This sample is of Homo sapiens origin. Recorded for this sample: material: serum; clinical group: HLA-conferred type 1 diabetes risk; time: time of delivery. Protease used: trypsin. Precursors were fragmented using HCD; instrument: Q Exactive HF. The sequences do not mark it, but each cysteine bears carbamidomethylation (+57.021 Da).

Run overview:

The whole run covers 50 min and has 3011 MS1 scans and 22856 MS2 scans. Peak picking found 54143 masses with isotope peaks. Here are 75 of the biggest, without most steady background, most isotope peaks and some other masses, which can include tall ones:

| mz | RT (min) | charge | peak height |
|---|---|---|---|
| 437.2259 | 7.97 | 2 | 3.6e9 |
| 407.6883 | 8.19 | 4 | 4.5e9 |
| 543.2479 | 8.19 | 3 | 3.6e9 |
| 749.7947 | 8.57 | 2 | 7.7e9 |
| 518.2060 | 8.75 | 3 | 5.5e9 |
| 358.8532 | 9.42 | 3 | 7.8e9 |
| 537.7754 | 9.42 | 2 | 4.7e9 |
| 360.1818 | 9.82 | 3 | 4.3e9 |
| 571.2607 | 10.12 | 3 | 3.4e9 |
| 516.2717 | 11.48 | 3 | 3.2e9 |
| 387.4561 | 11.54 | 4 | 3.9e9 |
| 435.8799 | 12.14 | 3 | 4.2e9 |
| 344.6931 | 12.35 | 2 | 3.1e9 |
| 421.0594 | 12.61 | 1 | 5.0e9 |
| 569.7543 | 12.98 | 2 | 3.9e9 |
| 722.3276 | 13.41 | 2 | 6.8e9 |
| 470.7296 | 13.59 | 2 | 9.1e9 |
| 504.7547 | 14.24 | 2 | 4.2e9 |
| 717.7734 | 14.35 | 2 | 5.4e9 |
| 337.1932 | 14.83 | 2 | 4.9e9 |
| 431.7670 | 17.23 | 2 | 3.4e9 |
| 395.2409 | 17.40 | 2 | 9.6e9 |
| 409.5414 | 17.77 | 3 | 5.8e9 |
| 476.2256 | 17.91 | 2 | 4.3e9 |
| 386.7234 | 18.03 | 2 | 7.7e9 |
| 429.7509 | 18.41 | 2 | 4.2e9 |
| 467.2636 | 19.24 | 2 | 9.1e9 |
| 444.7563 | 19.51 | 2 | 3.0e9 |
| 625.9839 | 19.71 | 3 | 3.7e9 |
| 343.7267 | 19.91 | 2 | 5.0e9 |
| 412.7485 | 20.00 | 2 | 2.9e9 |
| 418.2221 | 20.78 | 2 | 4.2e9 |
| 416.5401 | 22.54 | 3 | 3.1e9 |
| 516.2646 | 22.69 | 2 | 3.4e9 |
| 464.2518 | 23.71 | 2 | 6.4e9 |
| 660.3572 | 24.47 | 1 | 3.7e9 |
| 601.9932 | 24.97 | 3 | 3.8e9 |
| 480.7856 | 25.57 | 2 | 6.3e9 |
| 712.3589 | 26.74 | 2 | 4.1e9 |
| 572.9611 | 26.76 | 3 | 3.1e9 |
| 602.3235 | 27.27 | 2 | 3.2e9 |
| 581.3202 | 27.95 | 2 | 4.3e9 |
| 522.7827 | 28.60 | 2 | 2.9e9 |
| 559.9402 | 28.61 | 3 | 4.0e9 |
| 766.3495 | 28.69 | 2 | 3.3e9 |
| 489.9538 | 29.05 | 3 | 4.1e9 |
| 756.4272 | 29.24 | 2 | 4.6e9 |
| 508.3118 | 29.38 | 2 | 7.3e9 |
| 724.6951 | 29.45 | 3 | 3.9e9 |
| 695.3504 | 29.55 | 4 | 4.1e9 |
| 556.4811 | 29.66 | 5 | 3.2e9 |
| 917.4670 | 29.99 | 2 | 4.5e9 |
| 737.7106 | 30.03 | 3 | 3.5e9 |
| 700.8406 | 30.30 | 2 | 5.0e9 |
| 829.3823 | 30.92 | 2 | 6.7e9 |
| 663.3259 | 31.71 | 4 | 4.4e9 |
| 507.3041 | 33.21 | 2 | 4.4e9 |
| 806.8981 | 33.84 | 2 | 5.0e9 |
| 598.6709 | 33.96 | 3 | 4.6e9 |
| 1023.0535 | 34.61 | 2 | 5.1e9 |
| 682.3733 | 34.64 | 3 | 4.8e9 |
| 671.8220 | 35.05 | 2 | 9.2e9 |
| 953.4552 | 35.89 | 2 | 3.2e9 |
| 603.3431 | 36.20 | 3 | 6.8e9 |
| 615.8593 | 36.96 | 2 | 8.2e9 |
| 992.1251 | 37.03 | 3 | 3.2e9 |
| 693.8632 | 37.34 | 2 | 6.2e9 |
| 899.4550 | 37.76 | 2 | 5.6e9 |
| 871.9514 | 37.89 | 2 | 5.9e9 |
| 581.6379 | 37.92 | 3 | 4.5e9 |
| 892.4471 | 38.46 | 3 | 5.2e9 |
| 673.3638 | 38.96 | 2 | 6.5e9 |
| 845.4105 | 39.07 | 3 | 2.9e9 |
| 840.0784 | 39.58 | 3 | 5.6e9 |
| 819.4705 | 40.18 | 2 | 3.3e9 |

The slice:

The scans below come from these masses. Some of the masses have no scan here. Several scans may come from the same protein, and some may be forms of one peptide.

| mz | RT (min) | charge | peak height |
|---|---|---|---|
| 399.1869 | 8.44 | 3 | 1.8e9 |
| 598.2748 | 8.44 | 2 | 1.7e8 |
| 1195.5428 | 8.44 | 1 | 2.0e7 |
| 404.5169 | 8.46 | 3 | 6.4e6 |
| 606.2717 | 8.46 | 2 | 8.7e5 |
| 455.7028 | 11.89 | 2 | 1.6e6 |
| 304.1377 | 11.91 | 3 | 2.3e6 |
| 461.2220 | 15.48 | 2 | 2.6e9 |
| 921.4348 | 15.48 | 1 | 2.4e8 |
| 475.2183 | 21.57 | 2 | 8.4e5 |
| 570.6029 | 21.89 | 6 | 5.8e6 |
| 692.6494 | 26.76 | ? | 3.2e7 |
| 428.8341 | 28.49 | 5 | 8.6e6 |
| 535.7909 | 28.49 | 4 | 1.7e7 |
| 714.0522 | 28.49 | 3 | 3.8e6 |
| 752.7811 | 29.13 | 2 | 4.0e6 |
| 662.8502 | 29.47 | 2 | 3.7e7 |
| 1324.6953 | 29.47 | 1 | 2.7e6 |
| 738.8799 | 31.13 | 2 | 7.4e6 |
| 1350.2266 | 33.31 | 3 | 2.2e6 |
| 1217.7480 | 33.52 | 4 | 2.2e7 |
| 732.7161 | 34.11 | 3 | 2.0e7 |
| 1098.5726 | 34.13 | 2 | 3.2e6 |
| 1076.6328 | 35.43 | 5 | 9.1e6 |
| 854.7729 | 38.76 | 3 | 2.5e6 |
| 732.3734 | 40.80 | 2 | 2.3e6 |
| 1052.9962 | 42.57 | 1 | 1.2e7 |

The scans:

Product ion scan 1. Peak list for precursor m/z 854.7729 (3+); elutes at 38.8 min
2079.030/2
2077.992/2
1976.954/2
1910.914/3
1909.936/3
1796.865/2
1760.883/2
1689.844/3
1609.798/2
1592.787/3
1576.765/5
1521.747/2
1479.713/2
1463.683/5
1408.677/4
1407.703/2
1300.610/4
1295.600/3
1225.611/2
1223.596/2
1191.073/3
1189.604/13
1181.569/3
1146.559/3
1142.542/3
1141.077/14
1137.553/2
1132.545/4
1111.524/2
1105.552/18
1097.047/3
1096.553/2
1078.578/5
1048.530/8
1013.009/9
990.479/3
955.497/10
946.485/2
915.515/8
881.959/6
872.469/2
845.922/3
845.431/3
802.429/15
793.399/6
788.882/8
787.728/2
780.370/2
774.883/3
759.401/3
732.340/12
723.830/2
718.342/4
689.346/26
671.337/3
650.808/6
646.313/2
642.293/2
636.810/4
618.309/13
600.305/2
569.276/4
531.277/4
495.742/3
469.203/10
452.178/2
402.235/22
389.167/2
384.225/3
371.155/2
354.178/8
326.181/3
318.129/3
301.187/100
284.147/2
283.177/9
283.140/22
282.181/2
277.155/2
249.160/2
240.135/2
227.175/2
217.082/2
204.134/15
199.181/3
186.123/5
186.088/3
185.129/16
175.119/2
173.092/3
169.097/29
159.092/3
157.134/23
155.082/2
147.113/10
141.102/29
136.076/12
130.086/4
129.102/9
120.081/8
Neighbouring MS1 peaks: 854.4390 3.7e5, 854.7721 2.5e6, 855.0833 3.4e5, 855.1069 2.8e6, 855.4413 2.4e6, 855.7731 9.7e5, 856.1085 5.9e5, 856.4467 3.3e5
Match: IAPANADFAFRFYYLIASETPGK
Confidence in the match: 99%
From: Kallistatin (SERPINA4, P29622)
Fragment matches:
ion	m/z
y1	147.113
y2	204.134
y3	301.187
y4	402.235
y5	531.277
y6	618.309
y7	689.346
y8	802.429
y9	915.515
y10	1078.578
y15(2+)	881.959
y16(2+)	955.497
y17(2+)	1013.009
y18(2+)	1048.530
y19(2+)	1105.552
y20(2+)	1141.077
y21(2+)	1189.604
y21(3+)	793.399
b2	185.129
b3	282.181
b15	1760.883
y1-18	129.102
y1-17	130.086
y2-18	186.123
y3-18	283.177
y4-18	384.225
y7-18	671.337
y16-18(2+)	946.485
y18-17	2079.030
y19-18(2+)	1096.553
y20-17(2+)	1132.545
a2	157.134
int. AP-28	141.102
int. PG	155.082
int. AP	169.097
int. AN	186.088
int. LI-28	199.181
int. SE	217.082
int. LI	227.175
int. APA	240.135
int. YL-28	249.160
int. YL	277.155
int. PAN	283.140
int. SET	318.129
int. APAN	354.178
int. ASET	389.167
int. PANAD	469.203
imm(F)	120.081
imm(Y)	136.076
y19-18(2+) M+1	1097.047

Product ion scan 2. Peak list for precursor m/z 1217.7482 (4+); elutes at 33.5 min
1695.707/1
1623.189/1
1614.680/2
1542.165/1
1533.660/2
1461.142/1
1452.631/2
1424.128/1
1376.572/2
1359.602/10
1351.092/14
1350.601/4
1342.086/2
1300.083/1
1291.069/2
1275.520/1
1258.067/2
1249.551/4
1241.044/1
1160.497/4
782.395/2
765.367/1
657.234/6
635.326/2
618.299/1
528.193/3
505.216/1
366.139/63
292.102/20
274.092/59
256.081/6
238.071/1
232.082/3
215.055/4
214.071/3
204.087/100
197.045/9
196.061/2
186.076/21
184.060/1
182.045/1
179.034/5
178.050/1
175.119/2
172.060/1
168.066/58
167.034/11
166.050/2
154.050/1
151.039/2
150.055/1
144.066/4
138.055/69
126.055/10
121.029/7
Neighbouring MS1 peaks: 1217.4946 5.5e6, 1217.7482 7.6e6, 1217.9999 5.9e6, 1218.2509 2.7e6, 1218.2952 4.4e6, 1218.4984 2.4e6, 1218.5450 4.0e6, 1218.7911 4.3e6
Match: QQQHLFGSNVTDCSGNFCLFR carrying about 2353 Da of N-glycan of unsettled composition
Confidence in the match: 90%
From: Serotransferrin (TF, P02787)
Fragment matches:
ion	m/z
y1	175.119
y9	1160.497
y10	1275.520
y11	1376.572
b5	635.326
b6	782.395
b4-17	505.216
b5-17	618.299
b6-17	765.367
HexNAc fragment	138.055
HexNAc fragment	144.066
HexNAc-2H2O	168.066
HexNAc-H2O	186.076
HexNAc	204.087
HexHexNAc	366.139
Hex2HexNAc	528.193
Y0(2+)	1258.067
Y1(2+)	1359.602
Y2(2+)	1461.142
Y3(2+)	1542.165
Y4(2+)	1623.189

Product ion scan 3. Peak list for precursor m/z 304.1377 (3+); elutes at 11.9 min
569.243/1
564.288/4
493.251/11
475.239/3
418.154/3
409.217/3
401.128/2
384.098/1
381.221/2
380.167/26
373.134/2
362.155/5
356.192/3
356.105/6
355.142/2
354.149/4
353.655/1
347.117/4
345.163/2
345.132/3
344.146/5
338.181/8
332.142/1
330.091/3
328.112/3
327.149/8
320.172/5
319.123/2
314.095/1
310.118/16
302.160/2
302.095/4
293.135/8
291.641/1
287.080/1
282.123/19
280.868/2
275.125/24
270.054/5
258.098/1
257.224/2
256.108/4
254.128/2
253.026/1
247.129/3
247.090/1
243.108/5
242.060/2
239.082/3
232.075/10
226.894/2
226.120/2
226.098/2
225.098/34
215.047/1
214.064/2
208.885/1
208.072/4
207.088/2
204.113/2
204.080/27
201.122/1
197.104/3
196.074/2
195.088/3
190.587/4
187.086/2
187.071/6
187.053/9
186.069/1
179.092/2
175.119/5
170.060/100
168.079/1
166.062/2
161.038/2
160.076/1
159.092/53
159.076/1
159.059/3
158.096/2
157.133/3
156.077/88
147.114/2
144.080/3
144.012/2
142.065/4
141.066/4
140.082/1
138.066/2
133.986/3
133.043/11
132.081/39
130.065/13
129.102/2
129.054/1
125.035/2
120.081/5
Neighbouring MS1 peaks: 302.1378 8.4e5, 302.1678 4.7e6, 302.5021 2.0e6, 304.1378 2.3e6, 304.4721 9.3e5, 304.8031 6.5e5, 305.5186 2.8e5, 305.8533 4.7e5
Match: WCALSHH
Confidence in the match: 98%
From: Serotransferrin (TF, P02787)
Fragment matches:
ion	m/z
y1	156.077
y2	293.135
y3	380.167
y3(2+)	190.587
y4	493.251
y4(2+)	247.129
y5	564.288
b2	347.117
b3	418.154
y1-18	138.066
y2-18	275.125
y3-18	362.155
y4-18	475.239
y6-18(2+)	353.655
a2	319.123
int. LSH-18	320.172
int. LSH	338.181
int. ALSH	409.217
imm(C(cam))	133.043
imm(W)	159.092

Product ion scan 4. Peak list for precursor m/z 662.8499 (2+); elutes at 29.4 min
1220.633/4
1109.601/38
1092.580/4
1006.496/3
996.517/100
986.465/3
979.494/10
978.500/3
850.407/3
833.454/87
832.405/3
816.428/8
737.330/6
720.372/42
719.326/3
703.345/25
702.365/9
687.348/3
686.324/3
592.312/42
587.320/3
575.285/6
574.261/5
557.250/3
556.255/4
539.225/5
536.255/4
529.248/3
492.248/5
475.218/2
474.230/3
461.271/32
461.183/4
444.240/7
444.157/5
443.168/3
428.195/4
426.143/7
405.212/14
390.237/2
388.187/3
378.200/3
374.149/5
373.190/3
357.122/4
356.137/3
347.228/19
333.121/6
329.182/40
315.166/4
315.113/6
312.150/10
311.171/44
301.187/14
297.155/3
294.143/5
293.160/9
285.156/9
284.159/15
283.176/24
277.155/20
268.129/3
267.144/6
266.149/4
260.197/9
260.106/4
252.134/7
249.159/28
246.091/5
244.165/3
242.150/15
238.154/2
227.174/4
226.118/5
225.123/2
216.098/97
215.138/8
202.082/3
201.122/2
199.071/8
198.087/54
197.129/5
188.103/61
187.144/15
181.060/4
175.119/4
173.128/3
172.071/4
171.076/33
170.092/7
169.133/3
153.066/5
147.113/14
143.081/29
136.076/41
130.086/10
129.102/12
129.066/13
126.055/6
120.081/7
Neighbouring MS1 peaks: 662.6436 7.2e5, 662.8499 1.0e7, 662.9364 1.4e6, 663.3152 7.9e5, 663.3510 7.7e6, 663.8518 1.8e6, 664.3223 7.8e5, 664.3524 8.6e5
Match: NTLYLQMNSLK
Confidence in the match: 99%
From: Immunoglobulin heavy variable 3-15 (IGHV3-15, A0A0B4J1V0)
Fragment matches:
ion	m/z
y1	147.113
y2	260.197
y3	347.228
y4	461.271
y5	592.312
y6	720.372
y7	833.454
y8	996.517
y9	1109.601
b2	216.098
b3	329.182
b4	492.248
y1-18	129.102
y1-17	130.086
y4-17	444.240
y5-17	575.285
y6-18	702.365
y6-17	703.345
y7-17	816.428
y8-18	978.500
y8-17	979.494
y9-17	1092.580
b2-18	198.087
b2-17	199.071
b3-18	311.171
b4-18	474.230
b4-17	475.218
b5-18	587.320
a2	188.103
a3	301.187
int. SL-28	173.128
int. TL-28	187.144
int. TL-18	197.129
int. SL	201.122
int. NS	202.082
int. TL	215.138
int. LQ	242.150
int. MN	246.091
int. LY-28	249.159
int. QM	260.106
int. LY	277.155
int. NSL-18	297.155
int. MNS-18	315.113
int. NSL	315.166
int. MNS	333.121
int. LQM	373.190
int. QMN	374.149
int. TLY	378.200
int. LYL	390.237
int. YLQ	405.212
int. QMNS	461.183
int. YLQM	536.255
imm(Y)	136.076

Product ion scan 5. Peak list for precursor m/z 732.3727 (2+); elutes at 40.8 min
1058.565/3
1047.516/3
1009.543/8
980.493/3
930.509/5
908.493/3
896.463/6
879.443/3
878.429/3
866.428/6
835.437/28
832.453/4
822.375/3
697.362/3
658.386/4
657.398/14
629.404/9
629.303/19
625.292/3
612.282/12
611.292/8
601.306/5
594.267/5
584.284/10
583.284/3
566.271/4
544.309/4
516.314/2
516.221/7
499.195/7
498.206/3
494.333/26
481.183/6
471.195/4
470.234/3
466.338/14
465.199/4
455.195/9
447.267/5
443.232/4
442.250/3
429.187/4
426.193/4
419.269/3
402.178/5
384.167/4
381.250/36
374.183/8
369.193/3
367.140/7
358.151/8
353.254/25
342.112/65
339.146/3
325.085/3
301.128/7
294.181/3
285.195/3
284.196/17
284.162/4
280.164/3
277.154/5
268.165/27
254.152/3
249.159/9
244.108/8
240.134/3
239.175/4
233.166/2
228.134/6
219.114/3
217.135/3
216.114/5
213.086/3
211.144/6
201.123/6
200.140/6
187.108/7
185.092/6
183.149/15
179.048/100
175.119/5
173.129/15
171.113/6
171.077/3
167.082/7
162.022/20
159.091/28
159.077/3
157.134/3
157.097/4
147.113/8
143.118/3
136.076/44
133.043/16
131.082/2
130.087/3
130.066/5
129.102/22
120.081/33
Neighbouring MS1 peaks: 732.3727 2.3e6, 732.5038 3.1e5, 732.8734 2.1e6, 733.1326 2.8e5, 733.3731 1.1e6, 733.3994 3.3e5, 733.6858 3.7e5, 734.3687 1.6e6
Match: SAGWNIPIGLLYC
Confidence in the match: 99%
From: Serotransferrin (TF, P02787)
Fragment matches:
ion	m/z
y1	179.048
y2	342.112
y3	455.195
y7	835.437
b2	159.077
b4	402.178
b5	516.221
b6	629.303
b9	896.463
b10	1009.543
b4-18	384.167
b5-18	498.206
b5-17	499.195
b6-18	611.292
b6-17	612.282
b9-17	879.443
a2	131.082
a4	374.183
a6	601.306
int. PIG	268.165
int. IGL	284.196
int. GWN	358.151
int. IPIG	381.250
int. AGWN	429.187
int. PIGLL	494.333
int. PIGLLY	657.398
imm(C(cam))	133.043
imm(Y)	136.076
imm(W)	159.091

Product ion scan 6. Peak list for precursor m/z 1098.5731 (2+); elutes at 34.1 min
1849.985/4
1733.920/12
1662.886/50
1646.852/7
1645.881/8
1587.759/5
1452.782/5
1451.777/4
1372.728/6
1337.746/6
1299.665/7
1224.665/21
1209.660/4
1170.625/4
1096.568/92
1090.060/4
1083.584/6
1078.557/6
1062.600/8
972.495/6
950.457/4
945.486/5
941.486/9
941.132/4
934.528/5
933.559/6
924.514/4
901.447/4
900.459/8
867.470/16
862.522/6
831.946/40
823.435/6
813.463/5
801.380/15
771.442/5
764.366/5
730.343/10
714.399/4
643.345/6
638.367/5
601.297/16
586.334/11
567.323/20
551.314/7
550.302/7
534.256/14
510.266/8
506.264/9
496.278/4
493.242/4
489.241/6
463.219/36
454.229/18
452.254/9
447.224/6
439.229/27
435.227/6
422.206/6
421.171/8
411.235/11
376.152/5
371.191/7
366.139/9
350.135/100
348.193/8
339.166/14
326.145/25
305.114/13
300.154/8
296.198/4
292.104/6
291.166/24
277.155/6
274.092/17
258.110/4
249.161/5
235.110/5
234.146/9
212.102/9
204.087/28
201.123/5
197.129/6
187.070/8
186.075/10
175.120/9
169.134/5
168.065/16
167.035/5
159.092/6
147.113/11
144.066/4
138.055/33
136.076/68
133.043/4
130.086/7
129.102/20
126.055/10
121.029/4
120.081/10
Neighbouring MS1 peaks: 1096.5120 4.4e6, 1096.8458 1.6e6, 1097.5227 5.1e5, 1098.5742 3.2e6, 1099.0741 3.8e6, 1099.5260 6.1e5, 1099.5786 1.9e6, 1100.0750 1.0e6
Match: DAYLAPNNLKPVVAEFYGSK
Confidence in the match: 99%
From: Serotransferrin (TF, P02787)
Fragment matches:
ion	m/z
y1	147.113
y2	234.146
y3	291.166
y4	454.229
y5	601.297
y6	730.343
y7	801.380
y10	1096.568
y11	1224.665
y12	1337.746
y13	1451.777
y15	1662.886
y15(2+)	831.946
y16	1733.920
y16(2+)	867.470
b2	187.070
b3	350.135
b4	463.219
b5	534.256
y1-18	129.102
y1-17	130.086
y10-18	1078.557
y15-17(2+)	823.435
a4	435.227
a5	506.264
p-17(2+)	1090.060
int. PV-28	169.134
int. PV	197.129
int. PN	212.102
int. AY	235.110
int. YL-28	249.161
int. YL	277.155
int. PVV	296.198
int. VAE	300.154
int. PNN	326.145
int. AYL	348.193
int. PNNL	439.229
int. VAEF	447.224
int. PVVAE	496.278
int. PNNLK	567.323
int. PVVAEF	643.345
imm(F)	120.081
imm(Y)	136.076
y13 M+1	1452.782

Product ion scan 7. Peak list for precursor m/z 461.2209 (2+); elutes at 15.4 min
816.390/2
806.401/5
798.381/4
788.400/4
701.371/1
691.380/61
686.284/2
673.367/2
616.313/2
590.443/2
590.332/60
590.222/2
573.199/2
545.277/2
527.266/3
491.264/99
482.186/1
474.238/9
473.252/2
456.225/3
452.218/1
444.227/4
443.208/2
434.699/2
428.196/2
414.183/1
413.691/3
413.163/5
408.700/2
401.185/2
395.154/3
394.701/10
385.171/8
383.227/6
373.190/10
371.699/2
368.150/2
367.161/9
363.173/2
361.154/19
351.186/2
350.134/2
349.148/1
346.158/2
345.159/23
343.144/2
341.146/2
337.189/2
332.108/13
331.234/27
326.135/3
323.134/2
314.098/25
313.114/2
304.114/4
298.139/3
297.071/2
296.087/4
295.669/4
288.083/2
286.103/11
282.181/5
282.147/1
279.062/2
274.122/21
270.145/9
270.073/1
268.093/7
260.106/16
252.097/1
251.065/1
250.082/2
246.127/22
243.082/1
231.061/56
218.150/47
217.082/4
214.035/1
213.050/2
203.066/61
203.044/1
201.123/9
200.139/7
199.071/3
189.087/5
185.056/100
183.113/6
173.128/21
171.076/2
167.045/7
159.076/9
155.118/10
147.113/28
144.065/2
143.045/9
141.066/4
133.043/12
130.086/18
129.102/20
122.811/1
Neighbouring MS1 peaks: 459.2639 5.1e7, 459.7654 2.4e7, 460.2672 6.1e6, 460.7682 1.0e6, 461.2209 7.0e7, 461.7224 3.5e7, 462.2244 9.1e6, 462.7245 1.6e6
Match: DDTVCLAK
Confidence in the match: 99%
From: Serotransferrin (TF, P02787)
Fragment matches:
ion	m/z
y1	147.113
y2	218.150
y3	331.234
y4	491.264
y5	590.332
y5(2+)	295.669
y6	691.380
y7	806.401
b2	231.061
b3	332.108
y1-18	129.102
y1-17	130.086
y2-18	200.139
y2-17	201.123
y4-18	473.252
y4-17	474.238
y6-18	673.367
y6-18(2+)	337.189
y7-18	788.400
y7-18(2+)	394.701
b2-18	213.050
b3-18	314.098
b4-18	413.163
b5-18	573.199
b6-18	686.284
a2	203.066
a3	304.114
p-18(2+)	452.218
int. DT-28	189.087
int. DT-18	199.071
int. DT	217.082
int. CL-28	246.127
int. VC	260.106
int. CL	274.122
int. TVC-18	343.144
int. CLA	345.159
int. TVC	361.154
int. VCL	373.190
int. VCLA	444.227
imm(C(cam))	133.043

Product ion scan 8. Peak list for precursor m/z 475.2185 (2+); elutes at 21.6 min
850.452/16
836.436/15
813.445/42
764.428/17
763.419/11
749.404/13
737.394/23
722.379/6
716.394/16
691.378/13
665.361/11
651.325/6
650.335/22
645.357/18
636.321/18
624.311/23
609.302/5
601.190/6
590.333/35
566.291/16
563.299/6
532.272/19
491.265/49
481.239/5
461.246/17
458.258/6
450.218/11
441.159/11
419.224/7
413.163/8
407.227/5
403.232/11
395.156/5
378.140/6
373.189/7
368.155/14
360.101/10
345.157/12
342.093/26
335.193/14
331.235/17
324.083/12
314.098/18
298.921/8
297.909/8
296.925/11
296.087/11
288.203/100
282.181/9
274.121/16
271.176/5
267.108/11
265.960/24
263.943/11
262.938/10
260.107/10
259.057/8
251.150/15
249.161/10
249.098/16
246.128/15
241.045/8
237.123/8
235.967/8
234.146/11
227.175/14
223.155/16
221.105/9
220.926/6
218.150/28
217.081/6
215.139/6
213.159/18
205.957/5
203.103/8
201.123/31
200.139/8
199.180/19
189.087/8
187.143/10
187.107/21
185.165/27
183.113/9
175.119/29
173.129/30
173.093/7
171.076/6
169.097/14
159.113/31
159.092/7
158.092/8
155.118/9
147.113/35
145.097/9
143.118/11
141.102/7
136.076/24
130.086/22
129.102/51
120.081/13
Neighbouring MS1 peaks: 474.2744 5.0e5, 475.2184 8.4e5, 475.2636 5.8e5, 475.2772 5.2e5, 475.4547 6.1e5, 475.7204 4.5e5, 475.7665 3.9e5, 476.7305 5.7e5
Against scan 7, this peptide measures about 28.00 Da heavier. Shared peaks include scan 7's y1, y2, y3, y4, y5 and y6. Moved by the same mass: that scan's b2 to 259.057, b3 to 360.101.
Match: [Formyl]-DDTVCLAK
Confidence in the match: 85%
From: Serotransferrin (TF, P02787)
Fragment matches:
ion	m/z
y1	147.113
y2	218.150
y3	331.235
y4	491.265
y5	590.333
y6	691.378
b2	259.057
b3	360.101
y1-18	129.102
y1-17	130.086
y2-18	200.139
y2-17	201.123
b2-18	241.045
b3-18	342.093
b4-18	441.159
b5-18	601.190

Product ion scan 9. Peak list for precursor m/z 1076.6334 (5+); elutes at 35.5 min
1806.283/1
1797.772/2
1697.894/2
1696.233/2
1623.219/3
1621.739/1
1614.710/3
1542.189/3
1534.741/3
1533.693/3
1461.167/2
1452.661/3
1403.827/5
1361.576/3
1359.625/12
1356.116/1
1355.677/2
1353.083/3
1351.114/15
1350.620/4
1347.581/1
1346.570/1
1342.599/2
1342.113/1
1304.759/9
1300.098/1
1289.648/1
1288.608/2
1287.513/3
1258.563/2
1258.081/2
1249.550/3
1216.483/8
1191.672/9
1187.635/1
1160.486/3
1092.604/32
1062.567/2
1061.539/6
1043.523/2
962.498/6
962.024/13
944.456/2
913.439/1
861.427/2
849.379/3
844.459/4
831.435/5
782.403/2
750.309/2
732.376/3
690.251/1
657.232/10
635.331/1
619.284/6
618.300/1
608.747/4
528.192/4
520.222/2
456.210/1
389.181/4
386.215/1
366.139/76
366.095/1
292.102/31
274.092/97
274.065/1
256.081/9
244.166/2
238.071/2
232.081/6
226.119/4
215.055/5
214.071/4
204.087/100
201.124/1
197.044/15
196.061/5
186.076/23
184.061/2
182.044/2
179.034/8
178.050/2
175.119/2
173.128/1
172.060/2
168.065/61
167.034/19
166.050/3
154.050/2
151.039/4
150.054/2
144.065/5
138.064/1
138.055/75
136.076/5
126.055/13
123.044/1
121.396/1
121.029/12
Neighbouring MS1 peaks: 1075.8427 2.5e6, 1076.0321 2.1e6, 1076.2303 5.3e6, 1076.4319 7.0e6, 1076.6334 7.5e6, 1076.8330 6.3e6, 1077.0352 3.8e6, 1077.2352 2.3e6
Match: QQQHLFGSNVTDCSGNFCLFR plus an N-glycan near 2864 Da; its composition is open
Confidence in the match: 90%
From: Serotransferrin (TF, P02787)
Fragment matches:
ion	m/z
y1	175.119
y7	913.439
y9	1160.486
b5	635.331
b6	782.403
b5-17	618.300
HexNAc fragment	138.055
HexNAc fragment	144.065
HexNAc-2H2O	168.065
HexNAc-H2O	186.076
HexNAc	204.087
HexHexNAc	366.139
Hex2HexNAc	528.192
Y0(2+)	1258.081
Y1(2+)	1359.625
Y2(2+)	1461.167
Y3(2+)	1542.189
Y4(2+)	1623.219
int. VT-28	173.128
int. VT	201.124

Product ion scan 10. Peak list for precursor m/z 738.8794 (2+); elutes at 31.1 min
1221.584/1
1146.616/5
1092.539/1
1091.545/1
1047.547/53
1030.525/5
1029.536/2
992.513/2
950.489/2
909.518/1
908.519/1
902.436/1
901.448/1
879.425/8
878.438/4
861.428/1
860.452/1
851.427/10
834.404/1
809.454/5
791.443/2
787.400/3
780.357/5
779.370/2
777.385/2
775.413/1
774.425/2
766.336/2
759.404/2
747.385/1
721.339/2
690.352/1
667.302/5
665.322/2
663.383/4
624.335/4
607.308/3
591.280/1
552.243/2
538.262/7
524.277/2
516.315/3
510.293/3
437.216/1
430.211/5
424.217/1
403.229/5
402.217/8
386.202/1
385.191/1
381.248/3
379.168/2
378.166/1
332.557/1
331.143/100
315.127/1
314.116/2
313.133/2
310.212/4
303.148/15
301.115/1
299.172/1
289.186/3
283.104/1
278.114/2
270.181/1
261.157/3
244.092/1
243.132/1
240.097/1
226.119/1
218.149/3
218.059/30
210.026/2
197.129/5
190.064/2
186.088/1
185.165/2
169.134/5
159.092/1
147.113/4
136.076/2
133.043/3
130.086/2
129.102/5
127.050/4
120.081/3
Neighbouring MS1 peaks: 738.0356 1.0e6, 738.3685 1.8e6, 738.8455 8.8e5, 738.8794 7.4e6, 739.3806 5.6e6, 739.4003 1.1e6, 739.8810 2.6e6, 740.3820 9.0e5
Match: CGLVPVLAENYNK
Confidence in the match: 99%
From: Serotransferrin (TF, P02787)
Fragment matches:
ion	m/z
y1	147.113
y2	261.157
y3	424.217
y4	538.262
y5	667.302
y7	851.427
y8	950.489
y9	1047.547
y9(2+)	524.277
y10	1146.616
b2	218.059
b3	331.143
b4	430.211
y1-18	129.102
y1-17	130.086
y7-17	834.404
y9-18	1029.536
y9-17	1030.525
b3-18	313.133
a1	133.043
a2	190.064
a3	303.148
a4	402.217
int. VP-28	169.134
int. VP	197.129
int. EN	244.092
int. GLV	270.181
int. NY	278.114
int. LVP	310.212
int. AEN	315.127
int. PVLA	381.248
int. PVLAE	510.293
int. PVLAEN	624.335
imm(Y)	136.076

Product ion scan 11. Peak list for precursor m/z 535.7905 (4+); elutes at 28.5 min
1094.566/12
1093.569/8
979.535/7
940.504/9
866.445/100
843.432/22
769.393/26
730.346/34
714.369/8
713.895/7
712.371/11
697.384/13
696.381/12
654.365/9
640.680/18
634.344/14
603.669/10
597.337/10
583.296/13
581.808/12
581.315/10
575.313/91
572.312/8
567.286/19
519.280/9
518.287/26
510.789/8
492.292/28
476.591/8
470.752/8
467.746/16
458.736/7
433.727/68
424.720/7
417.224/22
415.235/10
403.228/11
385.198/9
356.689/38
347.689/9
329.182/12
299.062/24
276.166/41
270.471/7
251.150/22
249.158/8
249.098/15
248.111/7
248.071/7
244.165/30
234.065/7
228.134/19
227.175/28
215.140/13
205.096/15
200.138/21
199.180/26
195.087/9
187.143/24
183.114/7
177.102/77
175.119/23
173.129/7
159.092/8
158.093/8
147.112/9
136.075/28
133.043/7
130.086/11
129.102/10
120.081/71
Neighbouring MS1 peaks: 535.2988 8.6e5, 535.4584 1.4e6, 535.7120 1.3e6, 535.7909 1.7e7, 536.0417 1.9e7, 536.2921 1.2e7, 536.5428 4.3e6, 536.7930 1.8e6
Match: GFQHLLHTLNLPGHGLETR
Confidence in the match: 99%
From: Kallistatin (SERPINA4, P29622)
Fragment matches:
ion	m/z
y1	175.119
y2	276.166
y4	518.287
y5	575.313
y6	712.371
y6(2+)	356.689
y7	769.393
y7(2+)	385.198
y8	866.445
y8(2+)	433.727
y9	979.535
y10	1093.569
b2	205.096
b5	583.296
b6	696.381
b7(2+)	417.224
b8(2+)	467.746
b10(2+)	581.315
y1-17	158.093
y6-18(2+)	347.689
y8-18(2+)	424.720
y13-17(2+)	714.369
b8-18(2+)	458.736
b10-18(2+)	572.312
a2	177.102
int. TL-28	187.143
int. GH	195.087
int. LL-28	199.180
int. LN-28	200.138
int. TL	215.140
int. LL	227.175
int. LN	228.134
int. HL	251.150
int. TLN	329.182
int. QHLL	492.292
imm(F)	120.081

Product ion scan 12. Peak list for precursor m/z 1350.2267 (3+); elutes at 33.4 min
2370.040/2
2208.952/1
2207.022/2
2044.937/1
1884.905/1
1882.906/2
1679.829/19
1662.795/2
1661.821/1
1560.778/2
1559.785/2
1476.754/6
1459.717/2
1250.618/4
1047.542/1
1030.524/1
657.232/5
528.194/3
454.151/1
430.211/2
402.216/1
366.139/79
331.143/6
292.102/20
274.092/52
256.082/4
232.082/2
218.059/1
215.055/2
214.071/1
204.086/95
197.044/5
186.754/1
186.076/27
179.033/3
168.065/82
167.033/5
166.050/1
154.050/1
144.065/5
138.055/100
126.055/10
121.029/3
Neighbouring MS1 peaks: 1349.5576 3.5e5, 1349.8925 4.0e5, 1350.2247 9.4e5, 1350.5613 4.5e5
Match: CGLVPVLAENYN[Glycan:HexNAc5Hex6NeuAc2]K isolated at M+2
Confidence in the match: 90%
From: Serotransferrin (TF, P02787)
Fragment matches:
ion	m/z
y9	1047.542
b2	218.059
b3	331.143
b4	430.211
y9-17	1030.524
a4	402.216
HexNAc fragment	138.055
HexNAc fragment	144.065
HexNAc-2H2O	168.065
HexNAc-H2O	186.076
HexNAc	204.086
NeuAc-H2O	274.092
NeuAc	292.102
HexHexNAc	366.139
Hex2HexNAc	528.194
HexHexNAcNeuAc	657.232
Y0	1476.754
Y1	1679.829
Y2	1882.906
Y3	2044.937
Y4	2207.022

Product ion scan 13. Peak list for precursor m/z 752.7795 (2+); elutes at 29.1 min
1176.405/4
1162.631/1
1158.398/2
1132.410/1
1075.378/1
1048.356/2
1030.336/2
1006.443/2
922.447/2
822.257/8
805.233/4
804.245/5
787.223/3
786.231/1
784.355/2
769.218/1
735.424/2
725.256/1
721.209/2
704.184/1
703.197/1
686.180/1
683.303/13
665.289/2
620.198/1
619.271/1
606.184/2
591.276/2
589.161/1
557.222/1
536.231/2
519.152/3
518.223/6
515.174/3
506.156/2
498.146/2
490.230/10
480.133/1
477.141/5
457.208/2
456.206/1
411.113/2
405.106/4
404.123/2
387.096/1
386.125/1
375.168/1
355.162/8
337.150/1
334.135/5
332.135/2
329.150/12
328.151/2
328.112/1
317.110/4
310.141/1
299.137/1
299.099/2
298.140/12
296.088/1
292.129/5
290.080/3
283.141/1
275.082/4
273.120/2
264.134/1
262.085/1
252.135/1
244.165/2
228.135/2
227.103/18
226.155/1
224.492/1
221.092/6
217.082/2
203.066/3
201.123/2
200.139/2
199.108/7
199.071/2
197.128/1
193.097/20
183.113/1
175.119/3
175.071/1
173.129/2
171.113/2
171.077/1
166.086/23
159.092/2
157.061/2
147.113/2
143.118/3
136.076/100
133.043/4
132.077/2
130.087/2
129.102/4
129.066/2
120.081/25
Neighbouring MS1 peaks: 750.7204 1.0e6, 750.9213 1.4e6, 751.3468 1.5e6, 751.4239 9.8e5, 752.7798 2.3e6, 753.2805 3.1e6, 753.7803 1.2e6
Match: SDNCEDTPEAGYF
Confidence in the match: 99%
From: Serotransferrin (TF, P02787)
Fragment matches:
ion	m/z
y1	166.086
y2	329.150
y4	457.208
y6	683.303
y7	784.355
b2	203.066
b3	317.110
b4	477.141
b5	606.184
b6	721.209
b7	822.257
b9	1048.356
b11	1176.405
y6-18	665.289
b3-18	299.099
b5-17	589.161
b6-18	703.197
b6-17	704.184
b7-18	804.245
b7-17	805.233
b9-18	1030.336
b11-18	1158.398
a2	175.071
int. AG	129.066
int. TP-28	171.113
int. GY-28	193.097
int. DT-18	199.071
int. TP	199.108
int. DT	217.082
int. GY	221.092
int. PE	227.103
int. CE-28	262.085
int. NC	275.082
int. CE	290.080
int. AGY	292.129
int. PEA	298.140
int. TPE-18	310.141
int. TPE	328.151
int. PEAG	355.162
int. CED-18	387.096
int. NCE	404.123
int. CED	405.106
int. CEDT	506.156
int. PEAGY	518.223
int. DNCE	519.152
imm(F)	120.081
imm(C(cam))	133.043
imm(Y)	136.076

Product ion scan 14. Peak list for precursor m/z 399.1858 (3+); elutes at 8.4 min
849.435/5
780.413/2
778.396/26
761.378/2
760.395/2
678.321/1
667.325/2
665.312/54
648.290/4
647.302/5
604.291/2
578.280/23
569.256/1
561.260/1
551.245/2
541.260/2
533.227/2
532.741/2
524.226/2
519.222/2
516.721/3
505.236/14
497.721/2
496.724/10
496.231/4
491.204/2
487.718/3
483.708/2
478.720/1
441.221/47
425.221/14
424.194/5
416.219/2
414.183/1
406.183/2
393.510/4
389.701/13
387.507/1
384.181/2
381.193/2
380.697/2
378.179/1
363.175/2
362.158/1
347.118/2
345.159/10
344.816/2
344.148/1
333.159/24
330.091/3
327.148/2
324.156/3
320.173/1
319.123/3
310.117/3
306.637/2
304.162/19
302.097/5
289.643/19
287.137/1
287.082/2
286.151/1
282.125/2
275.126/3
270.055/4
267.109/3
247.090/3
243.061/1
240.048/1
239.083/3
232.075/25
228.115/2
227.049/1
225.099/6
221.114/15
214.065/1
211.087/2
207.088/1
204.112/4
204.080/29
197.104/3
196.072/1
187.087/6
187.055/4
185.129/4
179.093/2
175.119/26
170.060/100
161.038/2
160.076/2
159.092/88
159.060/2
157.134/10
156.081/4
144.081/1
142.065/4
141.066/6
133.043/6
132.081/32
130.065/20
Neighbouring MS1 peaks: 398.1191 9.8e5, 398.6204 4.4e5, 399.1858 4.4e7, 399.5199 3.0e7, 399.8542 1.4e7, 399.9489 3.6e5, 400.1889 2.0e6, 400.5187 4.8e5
Against scan 3, the neutral mass is about 285.14 Da heavier. The peaks in common include that scan's b2. Shifted by that mass, divided by the ion's charge: that scan's y1 to 441.221 (y3 here), y2 to 578.280 (y4 here), y3 to 665.312 (y5 here), y3(2+) to 333.159 (y5(2+) here), y4 to 778.396 (y6 here).
Match: WCALSHHER
Confidence in the match: 99%
From: Serotransferrin (TF, P02787)
Fragment matches:
ion	m/z
y1	175.119
y2	304.162
y3	441.221
y3(2+)	221.114
y4	578.280
y4(2+)	289.643
y5	665.312
y5(2+)	333.159
y6	778.396
y6(2+)	389.701
y7	849.435
y7(2+)	425.221
y8(2+)	505.236
b2	347.118
y2-18	286.151
y2-17	287.137
y3-17	424.194
y5-18	647.302
y5-17	648.290
y5-18(2+)	324.156
y6-18(2+)	380.697
y7-18(2+)	416.219
y8-18(2+)	496.231
y8-17(2+)	496.724
a2	319.123
p-17(3+)	393.510
int. AL-28	157.134
int. AL	185.129
int. SH-28	197.104
int. CA-28	204.080
int. SH-18	207.088
int. SH	225.099
int. CA	232.075
int. HE	267.109
int. HH	275.126
int. SHH-18	344.148
int. CAL	345.159
int. SHH	362.158
int. SHHE	491.204
imm(C(cam))	133.043
imm(W)	159.092

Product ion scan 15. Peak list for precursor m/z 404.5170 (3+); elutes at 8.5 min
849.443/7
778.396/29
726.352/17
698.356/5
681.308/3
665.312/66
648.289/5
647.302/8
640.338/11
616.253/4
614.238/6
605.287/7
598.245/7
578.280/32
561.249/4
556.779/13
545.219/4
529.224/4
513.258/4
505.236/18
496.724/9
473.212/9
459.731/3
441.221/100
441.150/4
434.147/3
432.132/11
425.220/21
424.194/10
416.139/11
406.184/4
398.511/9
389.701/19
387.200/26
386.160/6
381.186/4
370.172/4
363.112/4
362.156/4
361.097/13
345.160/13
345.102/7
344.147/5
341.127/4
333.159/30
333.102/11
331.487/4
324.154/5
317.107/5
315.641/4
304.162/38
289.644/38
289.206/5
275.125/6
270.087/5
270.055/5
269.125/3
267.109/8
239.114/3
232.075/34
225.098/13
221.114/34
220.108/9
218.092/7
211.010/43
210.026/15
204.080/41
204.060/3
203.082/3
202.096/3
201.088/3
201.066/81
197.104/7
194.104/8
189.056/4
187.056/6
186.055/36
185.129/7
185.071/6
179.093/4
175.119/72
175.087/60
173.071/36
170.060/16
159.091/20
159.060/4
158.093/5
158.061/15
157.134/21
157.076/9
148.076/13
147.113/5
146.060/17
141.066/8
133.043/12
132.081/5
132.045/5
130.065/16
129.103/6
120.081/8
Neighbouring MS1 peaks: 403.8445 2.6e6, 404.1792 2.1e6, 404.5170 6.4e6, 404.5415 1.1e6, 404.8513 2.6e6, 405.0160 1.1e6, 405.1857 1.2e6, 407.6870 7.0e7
Against scan 14, this peptide measures about 15.99 Da heavier. Shared peaks include that scan's y4, y4(2+), y5, y5(2+), y6, y6(2+), y7(2+) and y8(2+). Moved by the same mass: that scan's b2 to 363.112.
Match: W[Oxidation]CALSHHER
Confidence in the match: 90%
From: Serotransferrin (TF, P02787)
Fragment matches:
ion	m/z
y1	175.119
y2	304.162
y3	441.221
y3(2+)	221.114
y4	578.280
y4(2+)	289.644
y5	665.312
y5(2+)	333.159
y6	778.396
y6(2+)	389.701
y7(2+)	425.220
y8(2+)	505.236
b2	363.112
b3	434.147
y1-17	158.093
y3-17	424.194
y4-17	561.249
y5-18	647.302
y5-17	648.289
y5-18(2+)	324.154
y6-17(2+)	381.186
y8-17(2+)	496.724
b2-18	345.102
b3-18	416.139
b4-18	529.224
b5-18	616.253
a1	175.087
p-18(3+)	398.511
int. AL-28	157.134
int. AL	185.129
int. SH-28	197.104
int. CA-28	204.080
int. SH	225.098
int. CA	232.075
int. HE-28	239.114
int. HE	267.109
int. HH	275.125
int. SHH-18	344.147
int. CAL	345.160
int. SHH	362.156
imm(C(cam))	133.043
imm(W)	159.091

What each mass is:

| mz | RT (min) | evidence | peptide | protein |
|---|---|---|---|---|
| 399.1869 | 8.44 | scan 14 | WCALSHHER | TF |
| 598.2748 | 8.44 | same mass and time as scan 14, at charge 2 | WCALSHHER | TF |
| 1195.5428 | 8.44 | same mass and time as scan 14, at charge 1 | WCALSHHER | TF |
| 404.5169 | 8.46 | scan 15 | W[Oxidation]CALSHHER | TF |
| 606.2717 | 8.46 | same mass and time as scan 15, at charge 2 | W[Oxidation]CALSHHER | TF |
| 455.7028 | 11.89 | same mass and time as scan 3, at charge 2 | WCALSHH | TF |
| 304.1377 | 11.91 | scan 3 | WCALSHH | TF |
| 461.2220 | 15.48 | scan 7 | DDTVCLAK | TF |
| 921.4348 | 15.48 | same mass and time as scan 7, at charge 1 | DDTVCLAK | TF |
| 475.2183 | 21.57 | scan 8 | [Formyl]-DDTVCLAK | TF |
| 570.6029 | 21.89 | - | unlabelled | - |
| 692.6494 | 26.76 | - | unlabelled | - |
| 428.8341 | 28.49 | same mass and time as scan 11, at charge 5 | GFQHLLHTLNLPGHGLETR | SERPINA4 |
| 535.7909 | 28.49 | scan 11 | GFQHLLHTLNLPGHGLETR | SERPINA4 |
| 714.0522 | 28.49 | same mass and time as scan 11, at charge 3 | GFQHLLHTLNLPGHGLETR | SERPINA4 |
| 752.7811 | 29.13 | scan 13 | SDNCEDTPEAGYF | TF |
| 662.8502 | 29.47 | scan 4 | NTLYLQMNSLK | IGHV3-15 |
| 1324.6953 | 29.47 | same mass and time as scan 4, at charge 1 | NTLYLQMNSLK | IGHV3-15 |
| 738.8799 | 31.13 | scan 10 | CGLVPVLAENYNK | TF |
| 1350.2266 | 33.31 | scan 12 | CGLVPVLAENYN[Glycan:HexNAc5Hex6NeuAc2]K isolated at M+2 | TF |
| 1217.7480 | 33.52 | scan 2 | QQQHLFGSNVTDCSGNFCLFR carrying about 2353 Da of N-glycan of unsettled composition | TF |
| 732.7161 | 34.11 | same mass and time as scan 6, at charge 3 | DAYLAPNNLKPVVAEFYGSK | TF |
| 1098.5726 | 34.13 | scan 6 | DAYLAPNNLKPVVAEFYGSK | TF |
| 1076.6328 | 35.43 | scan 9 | QQQHLFGSNVTDCSGNFCLFR, glycosylated (about 2864 Da of glycan, composition uncertain) | TF |
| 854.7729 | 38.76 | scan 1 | IAPANADFAFRFYYLIASETPGK | SERPINA4 |
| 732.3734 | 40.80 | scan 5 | SAGWNIPIGLLYC | TF |
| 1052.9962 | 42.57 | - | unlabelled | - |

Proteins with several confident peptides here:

- Scans 1 and 11: 2 peptides of Kallistatin (SERPINA4, P29622). These scans cover residues 51-73 and 120-138 of its 427 residues.
- Scans 2, 3, 5, 6, 7, 8, 9, 10, 12, 13, 14 and 15: 8 peptides of Serotransferrin (TF, P02787). These scans cover residues 88-107, 144-156, 363-371, 421-446, 622-642 and 652-659 of its 698 residues.